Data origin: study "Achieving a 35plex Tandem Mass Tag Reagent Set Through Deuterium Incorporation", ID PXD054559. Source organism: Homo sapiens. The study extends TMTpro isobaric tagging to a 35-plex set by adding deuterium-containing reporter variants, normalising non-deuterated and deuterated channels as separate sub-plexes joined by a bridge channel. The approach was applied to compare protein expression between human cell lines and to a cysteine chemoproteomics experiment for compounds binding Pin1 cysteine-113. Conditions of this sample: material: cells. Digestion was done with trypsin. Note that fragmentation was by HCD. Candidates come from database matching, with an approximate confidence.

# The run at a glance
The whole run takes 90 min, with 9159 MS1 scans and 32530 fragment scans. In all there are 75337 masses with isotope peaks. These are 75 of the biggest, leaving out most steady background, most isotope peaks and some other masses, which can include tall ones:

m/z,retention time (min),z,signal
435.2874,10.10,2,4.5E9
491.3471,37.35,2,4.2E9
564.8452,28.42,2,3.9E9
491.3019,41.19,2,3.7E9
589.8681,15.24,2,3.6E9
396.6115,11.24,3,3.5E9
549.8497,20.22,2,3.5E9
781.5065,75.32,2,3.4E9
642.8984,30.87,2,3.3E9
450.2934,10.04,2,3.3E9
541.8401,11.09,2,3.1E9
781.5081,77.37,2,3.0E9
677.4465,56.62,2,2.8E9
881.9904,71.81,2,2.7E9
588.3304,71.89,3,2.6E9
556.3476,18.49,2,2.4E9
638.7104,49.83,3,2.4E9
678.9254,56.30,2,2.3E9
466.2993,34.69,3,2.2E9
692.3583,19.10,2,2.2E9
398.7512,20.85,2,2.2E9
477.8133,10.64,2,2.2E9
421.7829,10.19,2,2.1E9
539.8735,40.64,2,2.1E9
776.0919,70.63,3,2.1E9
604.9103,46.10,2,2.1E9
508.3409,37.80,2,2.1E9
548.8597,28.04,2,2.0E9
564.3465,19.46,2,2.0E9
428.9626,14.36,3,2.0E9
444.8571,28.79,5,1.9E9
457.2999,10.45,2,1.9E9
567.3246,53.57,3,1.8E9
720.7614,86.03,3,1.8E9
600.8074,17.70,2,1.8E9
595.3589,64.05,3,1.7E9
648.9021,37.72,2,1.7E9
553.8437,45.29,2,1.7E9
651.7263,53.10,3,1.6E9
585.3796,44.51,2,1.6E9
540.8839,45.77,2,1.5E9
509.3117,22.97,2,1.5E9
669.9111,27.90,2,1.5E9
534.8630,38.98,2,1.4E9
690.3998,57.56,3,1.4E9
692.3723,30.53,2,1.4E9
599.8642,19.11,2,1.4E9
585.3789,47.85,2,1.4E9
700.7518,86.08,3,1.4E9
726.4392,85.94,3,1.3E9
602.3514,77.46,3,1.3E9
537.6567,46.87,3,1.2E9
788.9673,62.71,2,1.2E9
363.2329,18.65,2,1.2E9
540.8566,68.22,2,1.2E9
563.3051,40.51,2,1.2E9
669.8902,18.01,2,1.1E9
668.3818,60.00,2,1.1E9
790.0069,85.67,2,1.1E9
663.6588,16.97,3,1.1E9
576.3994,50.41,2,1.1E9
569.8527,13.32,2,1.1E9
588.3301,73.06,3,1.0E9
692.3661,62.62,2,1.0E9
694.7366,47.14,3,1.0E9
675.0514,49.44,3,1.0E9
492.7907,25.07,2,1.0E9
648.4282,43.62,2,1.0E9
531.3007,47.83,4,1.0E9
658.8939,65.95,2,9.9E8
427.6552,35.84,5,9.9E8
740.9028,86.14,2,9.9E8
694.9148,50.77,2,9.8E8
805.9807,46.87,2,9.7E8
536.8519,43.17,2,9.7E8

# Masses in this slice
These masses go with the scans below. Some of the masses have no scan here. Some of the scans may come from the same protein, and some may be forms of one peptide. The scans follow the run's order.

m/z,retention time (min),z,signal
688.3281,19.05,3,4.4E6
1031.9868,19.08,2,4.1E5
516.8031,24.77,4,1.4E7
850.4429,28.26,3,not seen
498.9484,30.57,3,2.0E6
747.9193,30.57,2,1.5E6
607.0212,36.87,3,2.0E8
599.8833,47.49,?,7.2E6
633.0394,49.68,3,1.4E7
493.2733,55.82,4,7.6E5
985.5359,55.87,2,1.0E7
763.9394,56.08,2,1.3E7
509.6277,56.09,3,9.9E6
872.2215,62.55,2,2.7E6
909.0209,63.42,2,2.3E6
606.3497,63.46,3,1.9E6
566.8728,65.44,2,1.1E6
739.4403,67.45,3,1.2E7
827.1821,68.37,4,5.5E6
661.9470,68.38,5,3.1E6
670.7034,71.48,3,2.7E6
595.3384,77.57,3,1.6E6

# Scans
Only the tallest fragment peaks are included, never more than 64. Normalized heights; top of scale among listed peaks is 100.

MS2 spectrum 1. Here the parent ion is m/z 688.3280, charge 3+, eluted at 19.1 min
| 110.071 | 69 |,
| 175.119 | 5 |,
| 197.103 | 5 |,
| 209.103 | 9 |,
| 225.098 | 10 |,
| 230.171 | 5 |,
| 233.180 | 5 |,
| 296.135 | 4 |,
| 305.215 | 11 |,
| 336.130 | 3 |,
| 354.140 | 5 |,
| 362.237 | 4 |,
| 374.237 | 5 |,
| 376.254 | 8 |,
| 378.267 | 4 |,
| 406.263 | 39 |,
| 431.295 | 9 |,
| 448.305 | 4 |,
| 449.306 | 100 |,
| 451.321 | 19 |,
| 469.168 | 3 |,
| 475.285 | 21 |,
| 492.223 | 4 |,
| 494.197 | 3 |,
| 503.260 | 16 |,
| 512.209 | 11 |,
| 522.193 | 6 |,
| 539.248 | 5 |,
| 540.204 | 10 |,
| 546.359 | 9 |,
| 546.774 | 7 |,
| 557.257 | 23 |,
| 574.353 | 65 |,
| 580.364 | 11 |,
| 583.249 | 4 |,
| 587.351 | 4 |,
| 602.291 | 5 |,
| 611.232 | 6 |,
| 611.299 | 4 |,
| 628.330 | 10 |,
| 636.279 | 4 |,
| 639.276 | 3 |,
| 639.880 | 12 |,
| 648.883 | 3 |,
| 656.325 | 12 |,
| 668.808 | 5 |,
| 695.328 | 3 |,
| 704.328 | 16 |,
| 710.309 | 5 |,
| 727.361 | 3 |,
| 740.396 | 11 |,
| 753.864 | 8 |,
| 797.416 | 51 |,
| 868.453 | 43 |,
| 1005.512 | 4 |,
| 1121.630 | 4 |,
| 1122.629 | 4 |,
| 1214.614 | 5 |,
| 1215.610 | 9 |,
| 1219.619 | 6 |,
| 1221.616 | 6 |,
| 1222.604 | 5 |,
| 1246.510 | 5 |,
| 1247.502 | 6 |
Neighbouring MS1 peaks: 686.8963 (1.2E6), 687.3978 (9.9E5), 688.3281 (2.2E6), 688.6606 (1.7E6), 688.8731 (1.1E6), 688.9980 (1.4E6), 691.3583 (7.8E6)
Candidates, best first:
1. [TMTpro]-TC[Trioxidation]VADESHAGC[Carbamidomethyl]EK[TMTpro] (0.90)
Protein: Albumin (ALB, P02769, Bos taurus), a common contaminant
Peak labels:
ion	m/z
immonium H	110.071
SH-CO internal	197.103
HA internal	209.103
SH internal	225.098
SHA internal	296.135
cleaved tag	305.215
ESH-H2O internal	336.130
ESH internal	354.140
a1+	378.267
b1+	406.263
y1+	451.321
DESH internal	469.168
y6++	503.260
b2-H2O+	539.248
y7++	546.774
b2+	557.257
y2+	580.364
y8-H2O++	602.291
y8++	611.299
a3+	628.330
b3+	656.325
y9++	668.808
y10-H2O++	695.328
y10++	704.328
b4+	727.361
y3+	740.396
y11++	753.864
y4+	797.416
y5+	868.453
y6+	1005.512

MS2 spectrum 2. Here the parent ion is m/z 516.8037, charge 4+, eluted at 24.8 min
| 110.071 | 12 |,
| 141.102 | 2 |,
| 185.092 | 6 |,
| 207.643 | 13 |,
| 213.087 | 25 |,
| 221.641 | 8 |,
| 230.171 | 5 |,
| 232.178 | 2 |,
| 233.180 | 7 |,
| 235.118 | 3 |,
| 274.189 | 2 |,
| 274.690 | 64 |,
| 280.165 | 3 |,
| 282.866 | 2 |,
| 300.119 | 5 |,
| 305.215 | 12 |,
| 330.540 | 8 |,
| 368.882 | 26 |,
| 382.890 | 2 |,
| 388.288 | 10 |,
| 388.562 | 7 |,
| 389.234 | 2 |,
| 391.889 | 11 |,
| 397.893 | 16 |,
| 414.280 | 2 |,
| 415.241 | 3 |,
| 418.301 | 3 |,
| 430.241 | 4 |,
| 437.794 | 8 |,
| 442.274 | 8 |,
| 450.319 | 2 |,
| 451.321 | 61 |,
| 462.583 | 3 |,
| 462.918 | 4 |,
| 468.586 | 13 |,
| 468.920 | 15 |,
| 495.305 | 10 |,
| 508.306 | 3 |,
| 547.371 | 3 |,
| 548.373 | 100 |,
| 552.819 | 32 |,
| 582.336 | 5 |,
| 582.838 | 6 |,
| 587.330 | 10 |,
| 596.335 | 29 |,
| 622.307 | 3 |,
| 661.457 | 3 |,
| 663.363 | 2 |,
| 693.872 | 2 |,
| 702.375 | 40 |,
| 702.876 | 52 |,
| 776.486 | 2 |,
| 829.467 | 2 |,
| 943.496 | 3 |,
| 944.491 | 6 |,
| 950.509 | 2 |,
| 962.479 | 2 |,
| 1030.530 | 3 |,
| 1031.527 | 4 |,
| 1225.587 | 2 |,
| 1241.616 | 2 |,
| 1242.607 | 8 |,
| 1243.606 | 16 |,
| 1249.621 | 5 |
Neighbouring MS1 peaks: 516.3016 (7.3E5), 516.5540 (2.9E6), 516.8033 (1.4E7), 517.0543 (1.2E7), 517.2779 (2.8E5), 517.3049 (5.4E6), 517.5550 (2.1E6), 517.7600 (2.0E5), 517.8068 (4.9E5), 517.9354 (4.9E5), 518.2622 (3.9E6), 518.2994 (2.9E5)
Candidates, best first:
1. [TMTpro]-HK[TMTpro]DDSPDLPK[TMTpro] (0.99)
Protein: Albumin (ALB, P02769, Bos taurus), a common contaminant
Peak labels:
ion	m/z
immonium H	110.071
SP internal	185.092
PD internal	213.087
b1++	221.641
y2++	274.690
DSP internal	300.119
cleaved tag	305.215
b3+++	330.540
b4+++	368.882
b5+++	397.893
a1+	414.280
b6+++	430.241
b2++	437.794
b1+	442.274
y1+	451.321
b7+++	468.586
b7+++ isotope	468.920
b3++	495.305
y2+	548.373
b4++	552.819
b5-H2O++	587.330
b5++	596.335
y3+	661.457
K[TMTpro]DD internal	663.363
b7++	702.375
b7++ isotope	702.876
y4+	776.486

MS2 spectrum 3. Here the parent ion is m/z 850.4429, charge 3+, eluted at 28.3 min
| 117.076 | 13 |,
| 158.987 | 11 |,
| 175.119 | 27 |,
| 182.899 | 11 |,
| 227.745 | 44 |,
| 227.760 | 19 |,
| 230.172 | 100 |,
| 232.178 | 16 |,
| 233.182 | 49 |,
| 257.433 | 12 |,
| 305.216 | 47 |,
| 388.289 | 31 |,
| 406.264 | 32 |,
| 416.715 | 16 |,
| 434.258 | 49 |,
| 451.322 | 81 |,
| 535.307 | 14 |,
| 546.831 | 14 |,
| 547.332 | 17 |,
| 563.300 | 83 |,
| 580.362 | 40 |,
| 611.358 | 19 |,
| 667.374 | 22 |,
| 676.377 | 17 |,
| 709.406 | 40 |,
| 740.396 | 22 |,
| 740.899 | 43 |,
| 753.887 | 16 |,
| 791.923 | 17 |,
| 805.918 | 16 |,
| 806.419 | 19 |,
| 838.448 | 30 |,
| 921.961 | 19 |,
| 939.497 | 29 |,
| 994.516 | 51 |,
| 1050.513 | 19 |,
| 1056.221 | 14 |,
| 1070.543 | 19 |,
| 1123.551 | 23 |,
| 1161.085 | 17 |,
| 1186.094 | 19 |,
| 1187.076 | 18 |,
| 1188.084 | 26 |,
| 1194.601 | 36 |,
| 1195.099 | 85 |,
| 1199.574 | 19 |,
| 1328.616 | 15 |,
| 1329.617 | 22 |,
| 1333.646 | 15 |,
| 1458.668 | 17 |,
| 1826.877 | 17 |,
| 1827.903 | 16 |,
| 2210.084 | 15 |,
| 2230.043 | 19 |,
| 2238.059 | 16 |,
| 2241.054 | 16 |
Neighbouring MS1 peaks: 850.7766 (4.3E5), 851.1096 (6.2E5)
Candidates, best first:
1. [TMTpro]-EEPK[TMTpro]EEEMTEEEK[TMTpro] (0.99)
Protein: Transcription elongation regulator 1 (TCERG1, O14776)
Peak labels:
ion	m/z
cleaved tag	305.216
a1+	406.264
b1+	434.258
y1+	451.322
a2+	535.307
b4++	546.831
b4++ isotope	547.332
b2+	563.300
y2+	580.362
b5++	611.358
y3+	709.406
b7++	740.396
b8++	805.918
b8++ isotope	806.419
y4+	838.448
y5+	939.497
y6+	1070.543
y7+	1199.574
y8+	1328.616
y8+ isotope	1329.617

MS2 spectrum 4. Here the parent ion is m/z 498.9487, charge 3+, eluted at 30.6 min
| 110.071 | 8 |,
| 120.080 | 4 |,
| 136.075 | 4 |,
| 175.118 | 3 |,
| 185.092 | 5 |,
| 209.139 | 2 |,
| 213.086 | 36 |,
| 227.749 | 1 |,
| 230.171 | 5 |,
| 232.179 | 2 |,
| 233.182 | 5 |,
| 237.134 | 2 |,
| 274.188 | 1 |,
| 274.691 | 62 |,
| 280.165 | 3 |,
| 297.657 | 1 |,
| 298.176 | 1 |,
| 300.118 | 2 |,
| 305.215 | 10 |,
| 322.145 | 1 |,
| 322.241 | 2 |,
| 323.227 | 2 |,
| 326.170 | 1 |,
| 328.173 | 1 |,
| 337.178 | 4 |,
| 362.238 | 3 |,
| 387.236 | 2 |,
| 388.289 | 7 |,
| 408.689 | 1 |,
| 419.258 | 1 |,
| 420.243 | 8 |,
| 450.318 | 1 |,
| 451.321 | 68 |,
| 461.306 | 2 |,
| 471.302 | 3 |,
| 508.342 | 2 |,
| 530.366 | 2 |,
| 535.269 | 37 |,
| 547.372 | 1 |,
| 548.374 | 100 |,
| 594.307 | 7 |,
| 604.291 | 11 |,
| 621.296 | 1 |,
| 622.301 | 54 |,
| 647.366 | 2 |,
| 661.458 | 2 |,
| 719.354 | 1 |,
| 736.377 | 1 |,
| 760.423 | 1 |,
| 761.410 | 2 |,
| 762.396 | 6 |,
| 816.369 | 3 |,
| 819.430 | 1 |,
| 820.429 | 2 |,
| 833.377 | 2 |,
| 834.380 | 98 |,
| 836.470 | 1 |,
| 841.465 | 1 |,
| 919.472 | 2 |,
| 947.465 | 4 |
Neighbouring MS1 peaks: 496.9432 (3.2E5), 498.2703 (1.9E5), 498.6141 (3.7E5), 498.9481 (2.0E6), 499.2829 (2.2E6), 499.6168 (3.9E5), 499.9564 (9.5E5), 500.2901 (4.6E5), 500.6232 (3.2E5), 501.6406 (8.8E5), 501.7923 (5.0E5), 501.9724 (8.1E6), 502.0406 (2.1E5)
Relative to scan 2, this peptide measures about 569.36 Da lighter. Shared peaks include scan 2's y1+, y2+, y2++ and y3+.
Candidates, best first:
1. [TMTpro]-DDSPDLPK[TMTpro] (0.99)
Protein: Albumin (ALB, P02769, Bos taurus), a common contaminant
Peak labels:
ion	m/z
SP internal	185.092
PD internal	213.086
y2++	274.691
DSP internal	300.118
cleaved tag	305.215
PDL internal	326.170
b1+	420.243
y1+	451.321
y2-H2O+	530.366
b2+	535.269
y2+	548.374
a3+	594.307
b3-H2O+	604.291
b3+	622.301
y3+	661.458
b4+	719.354
b5-H2O+	816.369
b5+	834.380
a6+	919.472
b6+	947.465

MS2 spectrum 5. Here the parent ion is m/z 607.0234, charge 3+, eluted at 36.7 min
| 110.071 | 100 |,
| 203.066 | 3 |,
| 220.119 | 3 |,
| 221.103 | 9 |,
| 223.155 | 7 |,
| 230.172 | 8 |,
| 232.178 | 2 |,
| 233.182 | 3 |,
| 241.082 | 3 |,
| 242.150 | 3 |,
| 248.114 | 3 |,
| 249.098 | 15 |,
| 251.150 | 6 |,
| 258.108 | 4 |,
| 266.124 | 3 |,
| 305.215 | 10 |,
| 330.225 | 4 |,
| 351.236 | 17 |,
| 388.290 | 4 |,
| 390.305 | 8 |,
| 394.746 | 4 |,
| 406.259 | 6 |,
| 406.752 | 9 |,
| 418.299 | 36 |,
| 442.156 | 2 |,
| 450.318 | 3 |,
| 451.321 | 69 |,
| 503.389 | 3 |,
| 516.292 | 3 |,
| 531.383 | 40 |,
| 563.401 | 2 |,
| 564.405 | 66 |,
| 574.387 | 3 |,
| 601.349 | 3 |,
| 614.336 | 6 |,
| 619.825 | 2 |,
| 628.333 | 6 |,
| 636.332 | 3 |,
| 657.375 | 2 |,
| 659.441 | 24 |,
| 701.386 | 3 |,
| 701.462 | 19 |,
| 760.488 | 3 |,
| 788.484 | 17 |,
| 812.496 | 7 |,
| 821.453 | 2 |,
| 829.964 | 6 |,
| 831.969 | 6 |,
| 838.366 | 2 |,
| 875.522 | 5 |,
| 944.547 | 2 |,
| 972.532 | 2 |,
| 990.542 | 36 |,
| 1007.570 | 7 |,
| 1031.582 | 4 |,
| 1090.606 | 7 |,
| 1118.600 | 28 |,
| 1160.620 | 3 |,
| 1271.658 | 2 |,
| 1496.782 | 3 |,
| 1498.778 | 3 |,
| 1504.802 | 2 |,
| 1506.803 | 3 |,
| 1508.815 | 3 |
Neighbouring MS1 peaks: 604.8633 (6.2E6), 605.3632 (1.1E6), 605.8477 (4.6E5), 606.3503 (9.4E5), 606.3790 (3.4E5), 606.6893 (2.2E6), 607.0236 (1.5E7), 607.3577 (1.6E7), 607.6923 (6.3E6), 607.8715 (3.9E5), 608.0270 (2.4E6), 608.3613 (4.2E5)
Candidates, best first:
1. [TMTpro]-LIQESDQHLK[TMTpro] (0.99)
Protein: Transcription elongation regulator 1 (TCERG1, O14776)
Peak labels:
ion	m/z
immonium H	110.071
SD internal	203.066
HL-CO internal	223.155
IQ internal	242.150
HL internal	251.150
QE internal	258.108
QH internal	266.124
cleaved tag	305.215
y3++	351.236
a1+	390.305
y4-NH3++	406.752
b1+	418.299
y1+	451.321
a2+	503.389
y6++	516.292
b2+	531.383
y2+	564.405
precursor-NH3+++	601.349
b8-NH3++	619.825
b8++	628.333
y8-NH3++	636.332
b3+	659.441
y9++	701.386
y3+	701.462
a4+	760.488
b4+	788.484
y4-NH3+	812.496
b5+	875.522
y5+	944.547
b6-H2O+	972.532
b6+	990.542
y6+	1031.582
a7+	1090.606
b7+	1118.600
y7+	1160.620
y8-NH3+	1271.658

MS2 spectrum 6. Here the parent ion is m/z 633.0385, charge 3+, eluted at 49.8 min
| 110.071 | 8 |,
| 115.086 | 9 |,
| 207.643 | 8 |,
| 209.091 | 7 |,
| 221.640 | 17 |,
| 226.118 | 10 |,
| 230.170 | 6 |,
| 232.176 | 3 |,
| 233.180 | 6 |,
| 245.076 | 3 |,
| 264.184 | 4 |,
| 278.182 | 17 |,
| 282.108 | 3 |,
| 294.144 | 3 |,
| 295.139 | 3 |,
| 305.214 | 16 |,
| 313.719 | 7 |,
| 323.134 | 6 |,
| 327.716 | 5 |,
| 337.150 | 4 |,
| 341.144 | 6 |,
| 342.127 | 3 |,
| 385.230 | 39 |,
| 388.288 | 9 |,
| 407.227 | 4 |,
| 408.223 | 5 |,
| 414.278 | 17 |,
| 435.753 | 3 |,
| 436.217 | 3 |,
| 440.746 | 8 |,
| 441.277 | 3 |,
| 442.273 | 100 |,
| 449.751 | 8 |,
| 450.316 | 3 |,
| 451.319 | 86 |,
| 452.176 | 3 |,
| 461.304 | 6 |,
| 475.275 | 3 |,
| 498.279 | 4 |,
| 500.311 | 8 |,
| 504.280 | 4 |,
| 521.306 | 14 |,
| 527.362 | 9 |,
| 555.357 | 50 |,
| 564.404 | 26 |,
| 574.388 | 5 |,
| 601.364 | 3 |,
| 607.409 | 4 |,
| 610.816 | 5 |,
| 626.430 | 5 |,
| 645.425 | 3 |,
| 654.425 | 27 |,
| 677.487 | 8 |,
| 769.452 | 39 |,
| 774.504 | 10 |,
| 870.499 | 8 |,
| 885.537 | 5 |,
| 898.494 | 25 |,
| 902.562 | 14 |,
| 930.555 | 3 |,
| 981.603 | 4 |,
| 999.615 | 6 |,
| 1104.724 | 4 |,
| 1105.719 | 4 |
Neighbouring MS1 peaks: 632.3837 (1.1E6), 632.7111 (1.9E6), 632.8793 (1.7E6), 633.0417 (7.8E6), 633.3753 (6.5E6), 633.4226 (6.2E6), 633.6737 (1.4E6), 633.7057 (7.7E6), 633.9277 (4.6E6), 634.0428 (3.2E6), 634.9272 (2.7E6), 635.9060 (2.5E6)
Candidates, best first:
1. [TMTpro]-HLVDEPQN[Ammonia-loss]LIK[TMTpro] (0.60)
2. [TMTpro]-HLVDEPQ[Ammonia-loss]NLIK[TMTpro] (0.15)
The fragments leave the site open.
Protein: Albumin (ALB, P02769, Bos taurus), a common contaminant, if the peptide is right
Peak labels (top candidate):
ion	m/z
immonium H	110.071
b1++	221.640
PQ internal	226.118
DE internal	245.076
b2++	278.182
cleaved tag	305.214
PQN[Ammonia-loss] internal	323.134
b3++	327.716
DEP internal	342.127
b4++	385.230
a1+	414.278
PQN[Ammonia-loss]L internal	436.217
b5-H2O++	440.746
b1+	442.273
b5++	449.751
y1+	451.319
EPQN[Ammonia-loss] internal	452.176
b6++	498.279
y6++	500.311
a2+	527.362
b2+	555.357
y2+	564.404
b8++	610.816
a3+	626.430
b3+	654.425
y3+	677.487
b4+	769.452
y4+	774.504
a5+	870.499
y5-NH3+	885.537
b5+	898.494
y5+	902.562
y6+	999.615

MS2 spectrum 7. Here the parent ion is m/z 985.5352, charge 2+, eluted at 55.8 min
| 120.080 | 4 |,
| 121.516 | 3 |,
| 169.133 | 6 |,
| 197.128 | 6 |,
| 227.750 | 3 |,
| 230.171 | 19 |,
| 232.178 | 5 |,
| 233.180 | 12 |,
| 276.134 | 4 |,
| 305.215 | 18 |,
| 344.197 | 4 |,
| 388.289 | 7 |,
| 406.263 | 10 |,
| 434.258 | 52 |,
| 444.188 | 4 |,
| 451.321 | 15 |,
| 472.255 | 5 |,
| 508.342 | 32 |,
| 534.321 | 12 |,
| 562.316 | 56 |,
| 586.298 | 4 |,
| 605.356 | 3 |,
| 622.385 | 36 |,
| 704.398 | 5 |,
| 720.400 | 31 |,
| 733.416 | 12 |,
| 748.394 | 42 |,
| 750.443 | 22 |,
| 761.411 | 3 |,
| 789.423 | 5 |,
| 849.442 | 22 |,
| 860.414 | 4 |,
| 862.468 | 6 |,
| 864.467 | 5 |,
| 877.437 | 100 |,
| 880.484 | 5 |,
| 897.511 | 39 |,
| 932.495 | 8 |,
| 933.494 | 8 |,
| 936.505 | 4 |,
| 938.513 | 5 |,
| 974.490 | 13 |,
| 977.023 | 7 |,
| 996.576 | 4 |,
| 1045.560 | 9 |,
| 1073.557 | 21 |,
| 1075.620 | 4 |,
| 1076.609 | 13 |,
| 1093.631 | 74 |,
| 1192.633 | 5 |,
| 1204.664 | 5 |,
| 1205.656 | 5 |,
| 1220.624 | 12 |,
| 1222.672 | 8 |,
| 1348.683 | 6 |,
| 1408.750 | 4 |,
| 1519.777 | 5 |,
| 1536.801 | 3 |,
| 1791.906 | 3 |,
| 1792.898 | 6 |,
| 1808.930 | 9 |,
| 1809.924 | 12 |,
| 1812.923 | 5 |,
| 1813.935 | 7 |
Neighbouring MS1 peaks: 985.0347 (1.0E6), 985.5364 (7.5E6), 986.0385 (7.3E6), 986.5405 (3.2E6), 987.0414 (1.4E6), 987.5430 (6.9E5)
Candidates, best first:
1. [TMTpro]-EQWEPVFQNGK[TMTpro] (0.99)
Protein: Protein FRG1 (FRG1, Q14331)
Peak labels:
ion	m/z
immonium F	120.080
PV-CO internal	169.133
PV internal	197.128
FQ internal	276.134
cleaved tag	305.215
PVF internal	344.197
a1+	406.263
b1+	434.258
QWE internal	444.188
y1+	451.321
PVFQ internal	472.255
y2+	508.342
a2+	534.321
b2+	562.316
PVFQN internal	586.298
y3-NH3+	605.356
y3+	622.385
a3+	720.400
y4-NH3+	733.416
b3+	748.394
y4+	750.443
a4+	849.442
b4-NH3+	860.414
b4+	877.437
y5-NH3+	880.484
y5+	897.511
b5+	974.490
precursor-NH3++	977.023
y6+	996.576
a6+	1045.560
b6+	1073.557
y7-NH3+	1076.609
y7+	1093.631
a7+	1192.633
y8-H2O+	1204.664
y8-NH3+	1205.656
b7+	1220.624
y8+	1222.672
b8+	1348.683
y9+	1408.750
y10+	1536.801

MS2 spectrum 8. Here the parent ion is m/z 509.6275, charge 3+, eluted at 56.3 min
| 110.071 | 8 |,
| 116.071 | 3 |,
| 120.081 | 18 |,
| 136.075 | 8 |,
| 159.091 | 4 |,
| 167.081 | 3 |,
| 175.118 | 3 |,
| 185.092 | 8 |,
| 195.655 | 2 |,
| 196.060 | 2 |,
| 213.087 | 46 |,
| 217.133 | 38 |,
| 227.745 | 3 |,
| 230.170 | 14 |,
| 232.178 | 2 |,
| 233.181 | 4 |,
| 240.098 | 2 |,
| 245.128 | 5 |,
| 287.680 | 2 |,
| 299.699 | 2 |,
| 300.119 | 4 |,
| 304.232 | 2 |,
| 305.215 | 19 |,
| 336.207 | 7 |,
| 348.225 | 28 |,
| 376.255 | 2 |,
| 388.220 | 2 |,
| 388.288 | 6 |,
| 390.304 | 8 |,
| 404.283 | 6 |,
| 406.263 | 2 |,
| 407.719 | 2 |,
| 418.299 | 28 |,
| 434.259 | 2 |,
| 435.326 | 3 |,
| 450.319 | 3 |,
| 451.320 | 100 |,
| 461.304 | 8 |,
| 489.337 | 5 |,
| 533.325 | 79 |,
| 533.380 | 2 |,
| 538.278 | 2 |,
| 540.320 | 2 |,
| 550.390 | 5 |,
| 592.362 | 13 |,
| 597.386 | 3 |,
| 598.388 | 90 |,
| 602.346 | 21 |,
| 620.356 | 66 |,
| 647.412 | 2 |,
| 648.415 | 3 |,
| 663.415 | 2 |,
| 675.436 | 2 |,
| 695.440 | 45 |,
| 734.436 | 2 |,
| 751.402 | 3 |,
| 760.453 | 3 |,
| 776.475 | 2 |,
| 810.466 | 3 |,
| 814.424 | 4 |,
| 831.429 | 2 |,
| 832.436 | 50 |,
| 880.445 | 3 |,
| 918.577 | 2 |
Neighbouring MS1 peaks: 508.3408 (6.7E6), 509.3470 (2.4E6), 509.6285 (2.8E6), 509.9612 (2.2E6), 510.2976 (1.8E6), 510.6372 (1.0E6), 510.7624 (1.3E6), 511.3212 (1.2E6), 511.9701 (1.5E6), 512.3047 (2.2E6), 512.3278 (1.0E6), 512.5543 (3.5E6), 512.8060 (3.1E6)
Candidates, best first:
1. [TMTpro]-LDSPDPFK[TMTpro] (0.99)
Protein: Epidermal growth factor receptor substrate 15 (EPS15, P42566)
Peak labels:
ion	m/z
immonium F	120.081
SP-H2O internal	167.081
SP internal	185.092
PD internal	213.087
PF-CO internal	217.133
PF internal	245.128
y2++	299.699
DSP internal	300.119
cleaved tag	305.215
y3++	348.225
a1+	390.304
b1+	418.299
y1+	451.320
b2+	533.325
a3+	592.362
y2+	598.388
b3-H2O+	602.346
b3+	620.356
y3+	695.440
y4+	810.466
b5-H2O+	814.424
b5+	832.436

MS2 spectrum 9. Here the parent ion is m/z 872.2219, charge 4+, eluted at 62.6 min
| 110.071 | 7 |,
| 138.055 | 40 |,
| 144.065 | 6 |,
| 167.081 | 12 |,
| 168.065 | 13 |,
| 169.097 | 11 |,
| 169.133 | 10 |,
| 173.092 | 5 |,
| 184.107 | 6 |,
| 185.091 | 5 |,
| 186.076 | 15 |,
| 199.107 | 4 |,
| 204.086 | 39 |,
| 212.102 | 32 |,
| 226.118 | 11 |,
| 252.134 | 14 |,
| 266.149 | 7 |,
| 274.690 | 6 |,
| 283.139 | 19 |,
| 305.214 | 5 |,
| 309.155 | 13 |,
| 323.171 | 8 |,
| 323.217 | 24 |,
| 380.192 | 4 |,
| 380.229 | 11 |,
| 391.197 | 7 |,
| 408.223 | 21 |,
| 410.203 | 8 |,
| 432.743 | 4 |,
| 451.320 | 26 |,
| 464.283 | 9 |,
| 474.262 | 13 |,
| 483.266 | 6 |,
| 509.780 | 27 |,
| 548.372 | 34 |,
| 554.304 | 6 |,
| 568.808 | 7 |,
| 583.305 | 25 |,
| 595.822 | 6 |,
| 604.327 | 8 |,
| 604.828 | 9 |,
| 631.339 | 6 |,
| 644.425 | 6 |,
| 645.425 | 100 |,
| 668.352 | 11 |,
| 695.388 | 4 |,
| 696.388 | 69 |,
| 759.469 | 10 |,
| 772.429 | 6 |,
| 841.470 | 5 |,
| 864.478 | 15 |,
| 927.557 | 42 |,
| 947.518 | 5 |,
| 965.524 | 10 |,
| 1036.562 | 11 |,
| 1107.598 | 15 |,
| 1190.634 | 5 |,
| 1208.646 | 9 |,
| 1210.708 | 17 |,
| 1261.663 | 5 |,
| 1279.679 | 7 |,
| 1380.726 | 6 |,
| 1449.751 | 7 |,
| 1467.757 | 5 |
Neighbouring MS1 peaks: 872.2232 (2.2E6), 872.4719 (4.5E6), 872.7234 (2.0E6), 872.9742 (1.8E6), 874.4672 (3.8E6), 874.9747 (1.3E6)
Candidates, best first:
1. [TMTpro]-LDSPDPFK[TMTpro]LNDPFQPFPGNDSPK[TMTpro] isolated at M+1 (0.35)
Protein: Epidermal growth factor receptor substrate 15 (EPS15, P42566), if the peptide is right
Peak labels:
ion	m/z
y2++	274.690
cleaved tag	305.214
y5++	432.743
y1+	451.320
y7++	509.780
y2+	548.372
y8++	583.305
y5+	864.478
b12-H2O++	965.524
y21-H2O++	1467.757

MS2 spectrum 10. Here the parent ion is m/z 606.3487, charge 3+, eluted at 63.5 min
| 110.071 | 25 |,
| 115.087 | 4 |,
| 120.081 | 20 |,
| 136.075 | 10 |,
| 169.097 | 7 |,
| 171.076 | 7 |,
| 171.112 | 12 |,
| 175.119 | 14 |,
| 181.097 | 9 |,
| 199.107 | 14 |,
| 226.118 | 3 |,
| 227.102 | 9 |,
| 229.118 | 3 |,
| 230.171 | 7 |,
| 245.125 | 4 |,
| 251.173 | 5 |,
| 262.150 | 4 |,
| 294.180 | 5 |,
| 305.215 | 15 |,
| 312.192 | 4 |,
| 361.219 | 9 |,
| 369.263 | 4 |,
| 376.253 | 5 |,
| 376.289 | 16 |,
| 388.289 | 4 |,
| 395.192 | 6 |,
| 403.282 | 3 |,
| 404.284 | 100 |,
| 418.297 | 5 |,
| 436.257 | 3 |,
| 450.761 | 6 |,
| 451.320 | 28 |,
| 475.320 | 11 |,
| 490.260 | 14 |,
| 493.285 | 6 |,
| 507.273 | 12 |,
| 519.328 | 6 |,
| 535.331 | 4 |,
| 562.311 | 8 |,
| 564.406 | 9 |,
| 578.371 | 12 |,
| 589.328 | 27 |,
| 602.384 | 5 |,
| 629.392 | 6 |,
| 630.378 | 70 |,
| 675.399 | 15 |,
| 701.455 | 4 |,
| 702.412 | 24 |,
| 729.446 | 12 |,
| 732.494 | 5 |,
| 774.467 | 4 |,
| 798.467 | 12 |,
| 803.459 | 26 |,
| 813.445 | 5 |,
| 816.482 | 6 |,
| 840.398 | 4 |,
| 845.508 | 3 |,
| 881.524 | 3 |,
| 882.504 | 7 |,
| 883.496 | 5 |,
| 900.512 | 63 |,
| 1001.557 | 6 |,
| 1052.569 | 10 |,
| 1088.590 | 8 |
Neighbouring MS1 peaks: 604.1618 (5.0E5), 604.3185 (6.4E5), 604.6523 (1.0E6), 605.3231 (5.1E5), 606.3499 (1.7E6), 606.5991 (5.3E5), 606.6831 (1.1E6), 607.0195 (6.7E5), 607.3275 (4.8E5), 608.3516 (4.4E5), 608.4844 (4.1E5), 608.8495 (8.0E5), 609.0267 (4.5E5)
Candidates, best first:
1. [TMTpro]-VPQ[Deamidated]VSTPTLVEVSR (0.98)
Protein: Albumin (ALB, P02769, Bos taurus), a common contaminant
Peak labels:
ion	m/z
TP-CO internal	171.112
y1+	175.119
TP-H2O internal	181.097
TP internal	199.107
PQ[Deamidated] internal	227.102
Q[Deamidated]V internal	229.118
y2-NH3+	245.125
y2+	262.150
PTL-H2O internal	294.180
cleaved tag	305.215
PTL internal	312.192
y3+	361.219
a1+	376.289
b1+	404.284
y8++	450.761
y4+	490.260
y5+	589.328
a3+	602.384
b3+	630.378
y6+	702.412
b4+	729.446
b5-H2O+	798.467
y7+	803.459
b5+	816.482
y8-H2O+	882.504
y8-NH3+	883.496
y8+	900.512
y9+	1001.557
y10+	1088.590

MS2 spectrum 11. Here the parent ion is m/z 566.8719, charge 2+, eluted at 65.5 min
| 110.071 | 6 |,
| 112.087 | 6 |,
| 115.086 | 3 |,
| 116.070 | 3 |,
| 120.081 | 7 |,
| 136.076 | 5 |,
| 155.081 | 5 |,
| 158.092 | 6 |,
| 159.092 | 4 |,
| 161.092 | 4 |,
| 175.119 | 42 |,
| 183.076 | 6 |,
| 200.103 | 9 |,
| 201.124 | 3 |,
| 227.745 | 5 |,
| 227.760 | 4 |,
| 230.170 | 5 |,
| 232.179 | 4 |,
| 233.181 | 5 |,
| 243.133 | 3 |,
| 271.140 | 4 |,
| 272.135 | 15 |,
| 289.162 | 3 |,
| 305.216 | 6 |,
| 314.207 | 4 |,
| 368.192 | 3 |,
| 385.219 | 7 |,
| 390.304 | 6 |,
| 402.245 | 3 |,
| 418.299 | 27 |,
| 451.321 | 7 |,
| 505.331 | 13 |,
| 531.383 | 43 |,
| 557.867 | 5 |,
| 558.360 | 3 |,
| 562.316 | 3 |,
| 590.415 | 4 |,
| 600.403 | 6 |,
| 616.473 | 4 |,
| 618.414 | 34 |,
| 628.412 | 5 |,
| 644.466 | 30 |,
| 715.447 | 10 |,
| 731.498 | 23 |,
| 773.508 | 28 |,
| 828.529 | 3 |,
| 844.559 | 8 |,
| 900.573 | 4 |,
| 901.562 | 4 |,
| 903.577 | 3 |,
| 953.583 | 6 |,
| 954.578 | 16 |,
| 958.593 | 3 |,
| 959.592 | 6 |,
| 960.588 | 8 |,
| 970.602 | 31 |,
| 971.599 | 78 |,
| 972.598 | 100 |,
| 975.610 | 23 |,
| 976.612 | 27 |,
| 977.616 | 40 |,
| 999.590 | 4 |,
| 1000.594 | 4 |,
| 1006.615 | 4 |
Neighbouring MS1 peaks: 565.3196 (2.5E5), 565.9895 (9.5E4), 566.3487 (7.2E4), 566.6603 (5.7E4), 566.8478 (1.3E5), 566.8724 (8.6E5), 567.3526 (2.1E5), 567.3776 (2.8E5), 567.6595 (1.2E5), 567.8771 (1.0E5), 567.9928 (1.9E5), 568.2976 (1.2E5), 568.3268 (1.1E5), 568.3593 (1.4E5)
Candidates, best first:
1. [TMTpro]-LSLILNR (0.50)
2. [TMTpro]-LSLIINR (0.30)
3. [TMTpro]-ISILINR (0.10)
The I/L forms fit the peaks equally well.
Protein: Albumin (ALB, P02769, Bos taurus) (or a close relative), a common contaminant
Peak labels (top candidate):
ion	m/z
immonium R-NH3	112.087
y1-NH3+	158.092
y1+	175.119
y2-NH3+	272.135
y2+	289.162
cleaved tag	305.216
SLI internal	314.207
y3-NH3+	385.219
a1+	390.304
y3+	402.245
b1+	418.299
b2+	505.331
precursor-H2O++	557.867
precursor-NH3++	558.360
a3+	590.415
b3-H2O+	600.403
b3+	618.414
y5+	628.412
y6+	715.447
b4+	731.498

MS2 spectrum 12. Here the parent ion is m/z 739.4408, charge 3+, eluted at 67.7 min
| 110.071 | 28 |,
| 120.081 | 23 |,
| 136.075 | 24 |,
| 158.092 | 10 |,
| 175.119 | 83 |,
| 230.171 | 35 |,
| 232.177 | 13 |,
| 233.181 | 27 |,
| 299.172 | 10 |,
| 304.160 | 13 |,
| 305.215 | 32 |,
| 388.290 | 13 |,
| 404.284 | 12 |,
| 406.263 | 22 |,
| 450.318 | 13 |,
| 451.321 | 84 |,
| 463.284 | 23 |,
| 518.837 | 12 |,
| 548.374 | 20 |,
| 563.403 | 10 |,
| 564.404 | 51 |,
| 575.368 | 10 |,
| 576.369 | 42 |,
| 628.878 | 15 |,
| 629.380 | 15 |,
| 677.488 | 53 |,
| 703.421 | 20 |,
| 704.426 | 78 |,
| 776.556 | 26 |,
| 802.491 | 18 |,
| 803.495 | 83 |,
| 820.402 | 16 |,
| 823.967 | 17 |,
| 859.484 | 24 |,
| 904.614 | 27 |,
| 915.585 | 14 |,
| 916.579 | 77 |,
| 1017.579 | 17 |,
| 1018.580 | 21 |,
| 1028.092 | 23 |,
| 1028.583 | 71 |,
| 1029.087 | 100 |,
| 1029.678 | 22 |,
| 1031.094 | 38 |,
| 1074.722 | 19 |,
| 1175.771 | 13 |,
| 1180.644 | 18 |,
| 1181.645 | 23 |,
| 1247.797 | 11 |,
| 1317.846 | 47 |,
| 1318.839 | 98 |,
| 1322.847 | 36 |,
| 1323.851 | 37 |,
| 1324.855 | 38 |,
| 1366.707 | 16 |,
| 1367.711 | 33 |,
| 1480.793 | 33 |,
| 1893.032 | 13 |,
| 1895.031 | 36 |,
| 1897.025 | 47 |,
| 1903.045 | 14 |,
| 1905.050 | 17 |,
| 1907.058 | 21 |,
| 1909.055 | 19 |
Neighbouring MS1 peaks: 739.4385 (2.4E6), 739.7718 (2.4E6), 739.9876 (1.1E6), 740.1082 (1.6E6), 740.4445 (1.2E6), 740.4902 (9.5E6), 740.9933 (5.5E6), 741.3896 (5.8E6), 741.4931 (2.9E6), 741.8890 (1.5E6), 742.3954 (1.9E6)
Candidates, best first:
1. [TMTpro]-K[TMTpro]LGEYGFQNALIVR (0.80)
Protein: Albumin (ALB, P02769, Bos taurus), a common contaminant, if the peptide is right
Peak labels:
ion	m/z
immonium F	120.081
immonium Y	136.075
y1-NH3+	158.092
y1+	175.119
cleaved tag	305.215
b4++	518.837
b6++	628.878
b6++ isotope	629.380
y9+	1017.579
y9+ isotope	1018.580
y10+	1180.644
y10+ isotope	1181.645
y12+	1366.707

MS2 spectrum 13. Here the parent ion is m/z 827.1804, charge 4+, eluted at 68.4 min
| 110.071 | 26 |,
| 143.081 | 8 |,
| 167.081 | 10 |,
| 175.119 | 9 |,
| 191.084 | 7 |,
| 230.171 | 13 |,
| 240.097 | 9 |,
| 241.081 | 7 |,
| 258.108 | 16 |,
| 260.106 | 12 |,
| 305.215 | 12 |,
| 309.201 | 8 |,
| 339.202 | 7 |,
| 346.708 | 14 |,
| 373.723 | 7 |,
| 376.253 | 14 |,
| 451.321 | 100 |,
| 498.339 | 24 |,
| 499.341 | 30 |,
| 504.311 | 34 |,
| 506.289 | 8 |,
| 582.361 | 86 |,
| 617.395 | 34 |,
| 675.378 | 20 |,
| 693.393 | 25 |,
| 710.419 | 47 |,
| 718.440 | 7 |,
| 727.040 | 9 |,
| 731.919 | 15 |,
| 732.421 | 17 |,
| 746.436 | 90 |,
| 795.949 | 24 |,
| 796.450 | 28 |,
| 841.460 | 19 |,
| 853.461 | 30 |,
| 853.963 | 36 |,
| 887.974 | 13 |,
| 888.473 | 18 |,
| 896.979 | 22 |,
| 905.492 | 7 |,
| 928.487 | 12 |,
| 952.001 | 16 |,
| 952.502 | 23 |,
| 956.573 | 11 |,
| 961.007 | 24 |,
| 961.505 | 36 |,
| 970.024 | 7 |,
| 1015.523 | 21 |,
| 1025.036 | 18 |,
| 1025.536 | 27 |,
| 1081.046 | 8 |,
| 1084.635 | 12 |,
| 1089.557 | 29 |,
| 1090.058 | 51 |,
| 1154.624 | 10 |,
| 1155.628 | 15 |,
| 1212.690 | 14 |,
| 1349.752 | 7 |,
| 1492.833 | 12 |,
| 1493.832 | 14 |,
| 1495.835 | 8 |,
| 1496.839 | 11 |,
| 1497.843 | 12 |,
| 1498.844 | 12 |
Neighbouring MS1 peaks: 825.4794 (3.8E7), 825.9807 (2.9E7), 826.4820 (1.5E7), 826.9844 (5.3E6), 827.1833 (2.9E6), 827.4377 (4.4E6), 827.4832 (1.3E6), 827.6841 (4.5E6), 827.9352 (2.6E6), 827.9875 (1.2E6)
Candidates, best first:
1. [TMTpro]-AQLEPLQQHLQDSQQEISSMQMK[TMTpro] (0.99)
Protein: Epidermal growth factor receptor substrate 15 (EPS15, P42566)
Peak labels:
ion	m/z
immonium H	110.071
QE-H2O internal	240.097
QE internal	258.108
MQ internal	260.106
cleaved tag	305.215
PLQ internal	339.202
b1+	376.253
y1+	451.321
b2+	504.311
y2+	582.361
b3+	617.395
b9++	675.378
y3-NH3+	693.393
y3+	710.419
a4+	718.440
b10++	731.919
b10++ isotope	732.421
b4+	746.436
b11++	795.949
b11++ isotope	796.450
y4+	841.460
b12++	853.461
b12++ isotope	853.963
b13-H2O++	887.974
b13-NH3++	888.473
b13++	896.979
y5+	928.487
b14-H2O++	952.001
b14-NH3++	952.502
b6+	956.573
b14++	961.007
b14++ isotope	961.505
y6+	1015.523
b15++	1025.036
b15++ isotope	1025.536
b16-NH3++	1081.046
b7+	1084.635
b16++	1089.557
b16++ isotope	1090.058
b8+	1212.690
b9+	1349.752

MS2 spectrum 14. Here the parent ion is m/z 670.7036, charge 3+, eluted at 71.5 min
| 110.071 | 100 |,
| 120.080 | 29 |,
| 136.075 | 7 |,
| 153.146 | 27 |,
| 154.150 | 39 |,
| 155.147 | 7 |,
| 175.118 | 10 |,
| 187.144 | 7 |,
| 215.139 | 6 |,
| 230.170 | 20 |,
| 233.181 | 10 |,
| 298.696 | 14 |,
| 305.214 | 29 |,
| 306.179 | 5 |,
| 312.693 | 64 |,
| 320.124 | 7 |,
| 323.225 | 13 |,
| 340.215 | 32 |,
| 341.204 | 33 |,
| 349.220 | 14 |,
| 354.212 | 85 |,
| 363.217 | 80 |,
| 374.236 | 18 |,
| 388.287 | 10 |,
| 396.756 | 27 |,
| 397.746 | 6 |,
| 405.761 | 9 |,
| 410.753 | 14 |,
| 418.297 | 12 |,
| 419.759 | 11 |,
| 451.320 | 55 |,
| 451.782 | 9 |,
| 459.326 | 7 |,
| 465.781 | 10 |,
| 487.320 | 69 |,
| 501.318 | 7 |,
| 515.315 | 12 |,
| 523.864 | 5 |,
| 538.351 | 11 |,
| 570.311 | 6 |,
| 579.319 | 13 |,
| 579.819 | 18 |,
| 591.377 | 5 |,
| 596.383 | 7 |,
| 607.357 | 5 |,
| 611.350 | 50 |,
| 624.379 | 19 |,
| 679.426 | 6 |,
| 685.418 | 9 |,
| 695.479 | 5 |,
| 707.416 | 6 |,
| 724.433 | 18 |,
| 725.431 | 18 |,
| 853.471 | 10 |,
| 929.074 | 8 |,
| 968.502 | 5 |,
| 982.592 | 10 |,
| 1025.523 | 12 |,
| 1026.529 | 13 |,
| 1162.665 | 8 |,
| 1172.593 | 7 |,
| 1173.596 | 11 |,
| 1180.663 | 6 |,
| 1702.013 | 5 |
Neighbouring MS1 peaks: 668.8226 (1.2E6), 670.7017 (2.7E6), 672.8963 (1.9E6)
Candidates, best first:
1. [TMTpro]-S[Dehydrated]LHTLFGDELC[Carbamidomethyl]K[TMTpro] (0.90)
Protein: Albumin (ALB, P02769, Bos taurus), a common contaminant
Peak labels:
ion	m/z
immonium H	110.071
immonium F	120.080
TL-CO internal	187.144
TL internal	215.139
cleaved tag	305.214
y2++	306.179
b3++	312.693
FGD internal	320.124
b4-H2O++	354.212
b4++	363.217
b1+	374.236
b5-H2O++	410.753
b5++	419.759
y1+	451.320
a2+	459.326
b2+	487.320
b8-H2O++	570.311
b8++	579.319
b8++ isotope	579.819
a3+	596.383
y2+	611.350
b3+	624.379
b4-H2O+	707.416
y3+	724.433
b4+	725.431
y4+	853.471
y5+	968.502
y6+	1025.523
y6+ isotope	1026.529
y7+	1172.593
y7+ isotope	1173.596

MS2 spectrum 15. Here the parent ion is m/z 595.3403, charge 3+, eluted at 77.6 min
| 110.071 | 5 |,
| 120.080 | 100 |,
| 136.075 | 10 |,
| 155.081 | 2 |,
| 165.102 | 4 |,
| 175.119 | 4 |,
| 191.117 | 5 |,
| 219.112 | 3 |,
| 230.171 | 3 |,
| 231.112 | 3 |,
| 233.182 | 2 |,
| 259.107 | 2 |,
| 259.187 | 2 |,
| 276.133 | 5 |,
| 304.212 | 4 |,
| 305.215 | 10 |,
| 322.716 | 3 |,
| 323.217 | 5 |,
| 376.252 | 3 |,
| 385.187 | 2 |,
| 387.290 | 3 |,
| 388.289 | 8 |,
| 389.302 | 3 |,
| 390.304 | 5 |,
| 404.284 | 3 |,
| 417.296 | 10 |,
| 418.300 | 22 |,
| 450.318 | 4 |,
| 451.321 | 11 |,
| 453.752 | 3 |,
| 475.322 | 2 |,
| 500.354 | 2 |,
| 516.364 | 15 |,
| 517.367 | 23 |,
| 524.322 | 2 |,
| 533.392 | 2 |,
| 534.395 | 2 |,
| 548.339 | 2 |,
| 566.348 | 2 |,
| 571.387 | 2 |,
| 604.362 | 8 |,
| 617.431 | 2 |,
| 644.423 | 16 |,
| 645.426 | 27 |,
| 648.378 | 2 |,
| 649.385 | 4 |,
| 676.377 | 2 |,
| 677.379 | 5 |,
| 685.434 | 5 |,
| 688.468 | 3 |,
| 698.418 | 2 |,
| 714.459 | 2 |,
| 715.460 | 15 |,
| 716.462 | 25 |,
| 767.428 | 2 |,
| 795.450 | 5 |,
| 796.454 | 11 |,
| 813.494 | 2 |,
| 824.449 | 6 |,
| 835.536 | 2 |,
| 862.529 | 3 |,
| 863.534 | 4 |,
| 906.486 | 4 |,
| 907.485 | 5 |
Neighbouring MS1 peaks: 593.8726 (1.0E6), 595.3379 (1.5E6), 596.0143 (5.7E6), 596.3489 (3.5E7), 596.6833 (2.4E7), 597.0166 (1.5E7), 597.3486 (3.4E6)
Candidates, best first:
1. [TMTpro]-LGEYGFQNALIVR (0.99)
Protein: Albumin (ALB, P02769, Bos taurus), a common contaminant
Peak labels:
ion	m/z
immonium F	120.080
immonium Y	136.075
y1+	175.119
cleaved tag	305.215
a1+	390.304
b1+	418.300
b2+	475.322
y4+	500.354
y5+	571.387
b3+	604.362
y6+	685.434
b4+	767.428
y7-NH3+	796.454
y7+	813.494
b5+	824.449

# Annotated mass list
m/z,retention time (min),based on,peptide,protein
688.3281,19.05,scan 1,[TMTpro]-TC[Trioxidation]VADESHAGC[Carbamidomethyl]EK[TMTpro],"ALB of Bos taurus, a contaminant"
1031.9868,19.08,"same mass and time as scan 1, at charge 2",[TMTpro]-TC[Trioxidation]VADESHAGC[Carbamidomethyl]EK[TMTpro],"ALB of Bos taurus, a contaminant"
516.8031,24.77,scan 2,[TMTpro]-HK[TMTpro]DDSPDLPK[TMTpro],"ALB of Bos taurus, a contaminant"
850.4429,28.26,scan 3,[TMTpro]-EEPK[TMTpro]EEEMTEEEK[TMTpro],TCERG1
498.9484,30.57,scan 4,[TMTpro]-DDSPDLPK[TMTpro],"ALB of Bos taurus, a contaminant"
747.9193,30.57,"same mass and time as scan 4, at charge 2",[TMTpro]-DDSPDLPK[TMTpro],"ALB of Bos taurus, a contaminant"
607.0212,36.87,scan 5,[TMTpro]-LIQESDQHLK[TMTpro],TCERG1
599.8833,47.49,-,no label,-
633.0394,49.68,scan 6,[TMTpro]-HLVDEPQN[Ammonia-loss]LIK[TMTpro] (uncertain),"ALB of Bos taurus, a contaminant, if the peptide is right"
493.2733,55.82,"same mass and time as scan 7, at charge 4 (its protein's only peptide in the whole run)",[TMTpro]-EQWEPVFQNGK[TMTpro],FRG1 (rests on one peptide)
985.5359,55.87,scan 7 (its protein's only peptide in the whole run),[TMTpro]-EQWEPVFQNGK[TMTpro],FRG1 (rests on one peptide)
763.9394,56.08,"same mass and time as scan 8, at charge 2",[TMTpro]-LDSPDPFK[TMTpro],EPS15
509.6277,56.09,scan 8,[TMTpro]-LDSPDPFK[TMTpro],EPS15
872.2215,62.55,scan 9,[TMTpro]-LDSPDPFK[TMTpro]LNDPFQPFPGNDSPK[TMTpro] isolated at M+1 (only a guess),"EPS15, if the peptide is right"
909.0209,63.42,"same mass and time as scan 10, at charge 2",[TMTpro]-VPQ[Deamidated]VSTPTLVEVSR,"ALB of Bos taurus, a contaminant"
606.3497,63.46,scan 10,[TMTpro]-VPQ[Deamidated]VSTPTLVEVSR,"ALB of Bos taurus, a contaminant"
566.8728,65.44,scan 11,[TMTpro]-LSLILNR (I or L uncertain),"ALB of Bos taurus (or a close relative), a contaminant"
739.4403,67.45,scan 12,[TMTpro]-K[TMTpro]LGEYGFQNALIVR (uncertain),"ALB of Bos taurus, a contaminant, if the peptide is right"
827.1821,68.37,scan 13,[TMTpro]-AQLEPLQQHLQDSQQEISSMQMK[TMTpro],EPS15
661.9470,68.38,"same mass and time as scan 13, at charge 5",[TMTpro]-AQLEPLQQHLQDSQQEISSMQMK[TMTpro],EPS15
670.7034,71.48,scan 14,[TMTpro]-S[Dehydrated]LHTLFGDELC[Carbamidomethyl]K[TMTpro],"ALB of Bos taurus, a contaminant"
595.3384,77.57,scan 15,[TMTpro]-LGEYGFQNALIVR,"ALB of Bos taurus, a contaminant"

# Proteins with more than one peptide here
- Scans 1, 2, 4, 10, 11, 14 and 15: 7 peptides of Albumin (ALB, P02769, Bos taurus), a common contaminant. These scans cover residues 76-100, 129-138, 421-433, 438-451 and 476-482 of its 607 residues. 1 of the peptides could also come from a close relative. Scans 6 and 12 may belong here too.
- Scans 3 and 5: 2 peptides of Transcription elongation regulator 1 (TCERG1, O14776). These scans cover residues 504-516 and 1036-1045 of its 1098 residues.
- Scans 8 and 13: 2 peptides of Epidermal growth factor receptor substrate 15 (EPS15, P42566). These scans cover residues 473-495 and 794-801 of its 896 residues. Scan 9 may belong here too.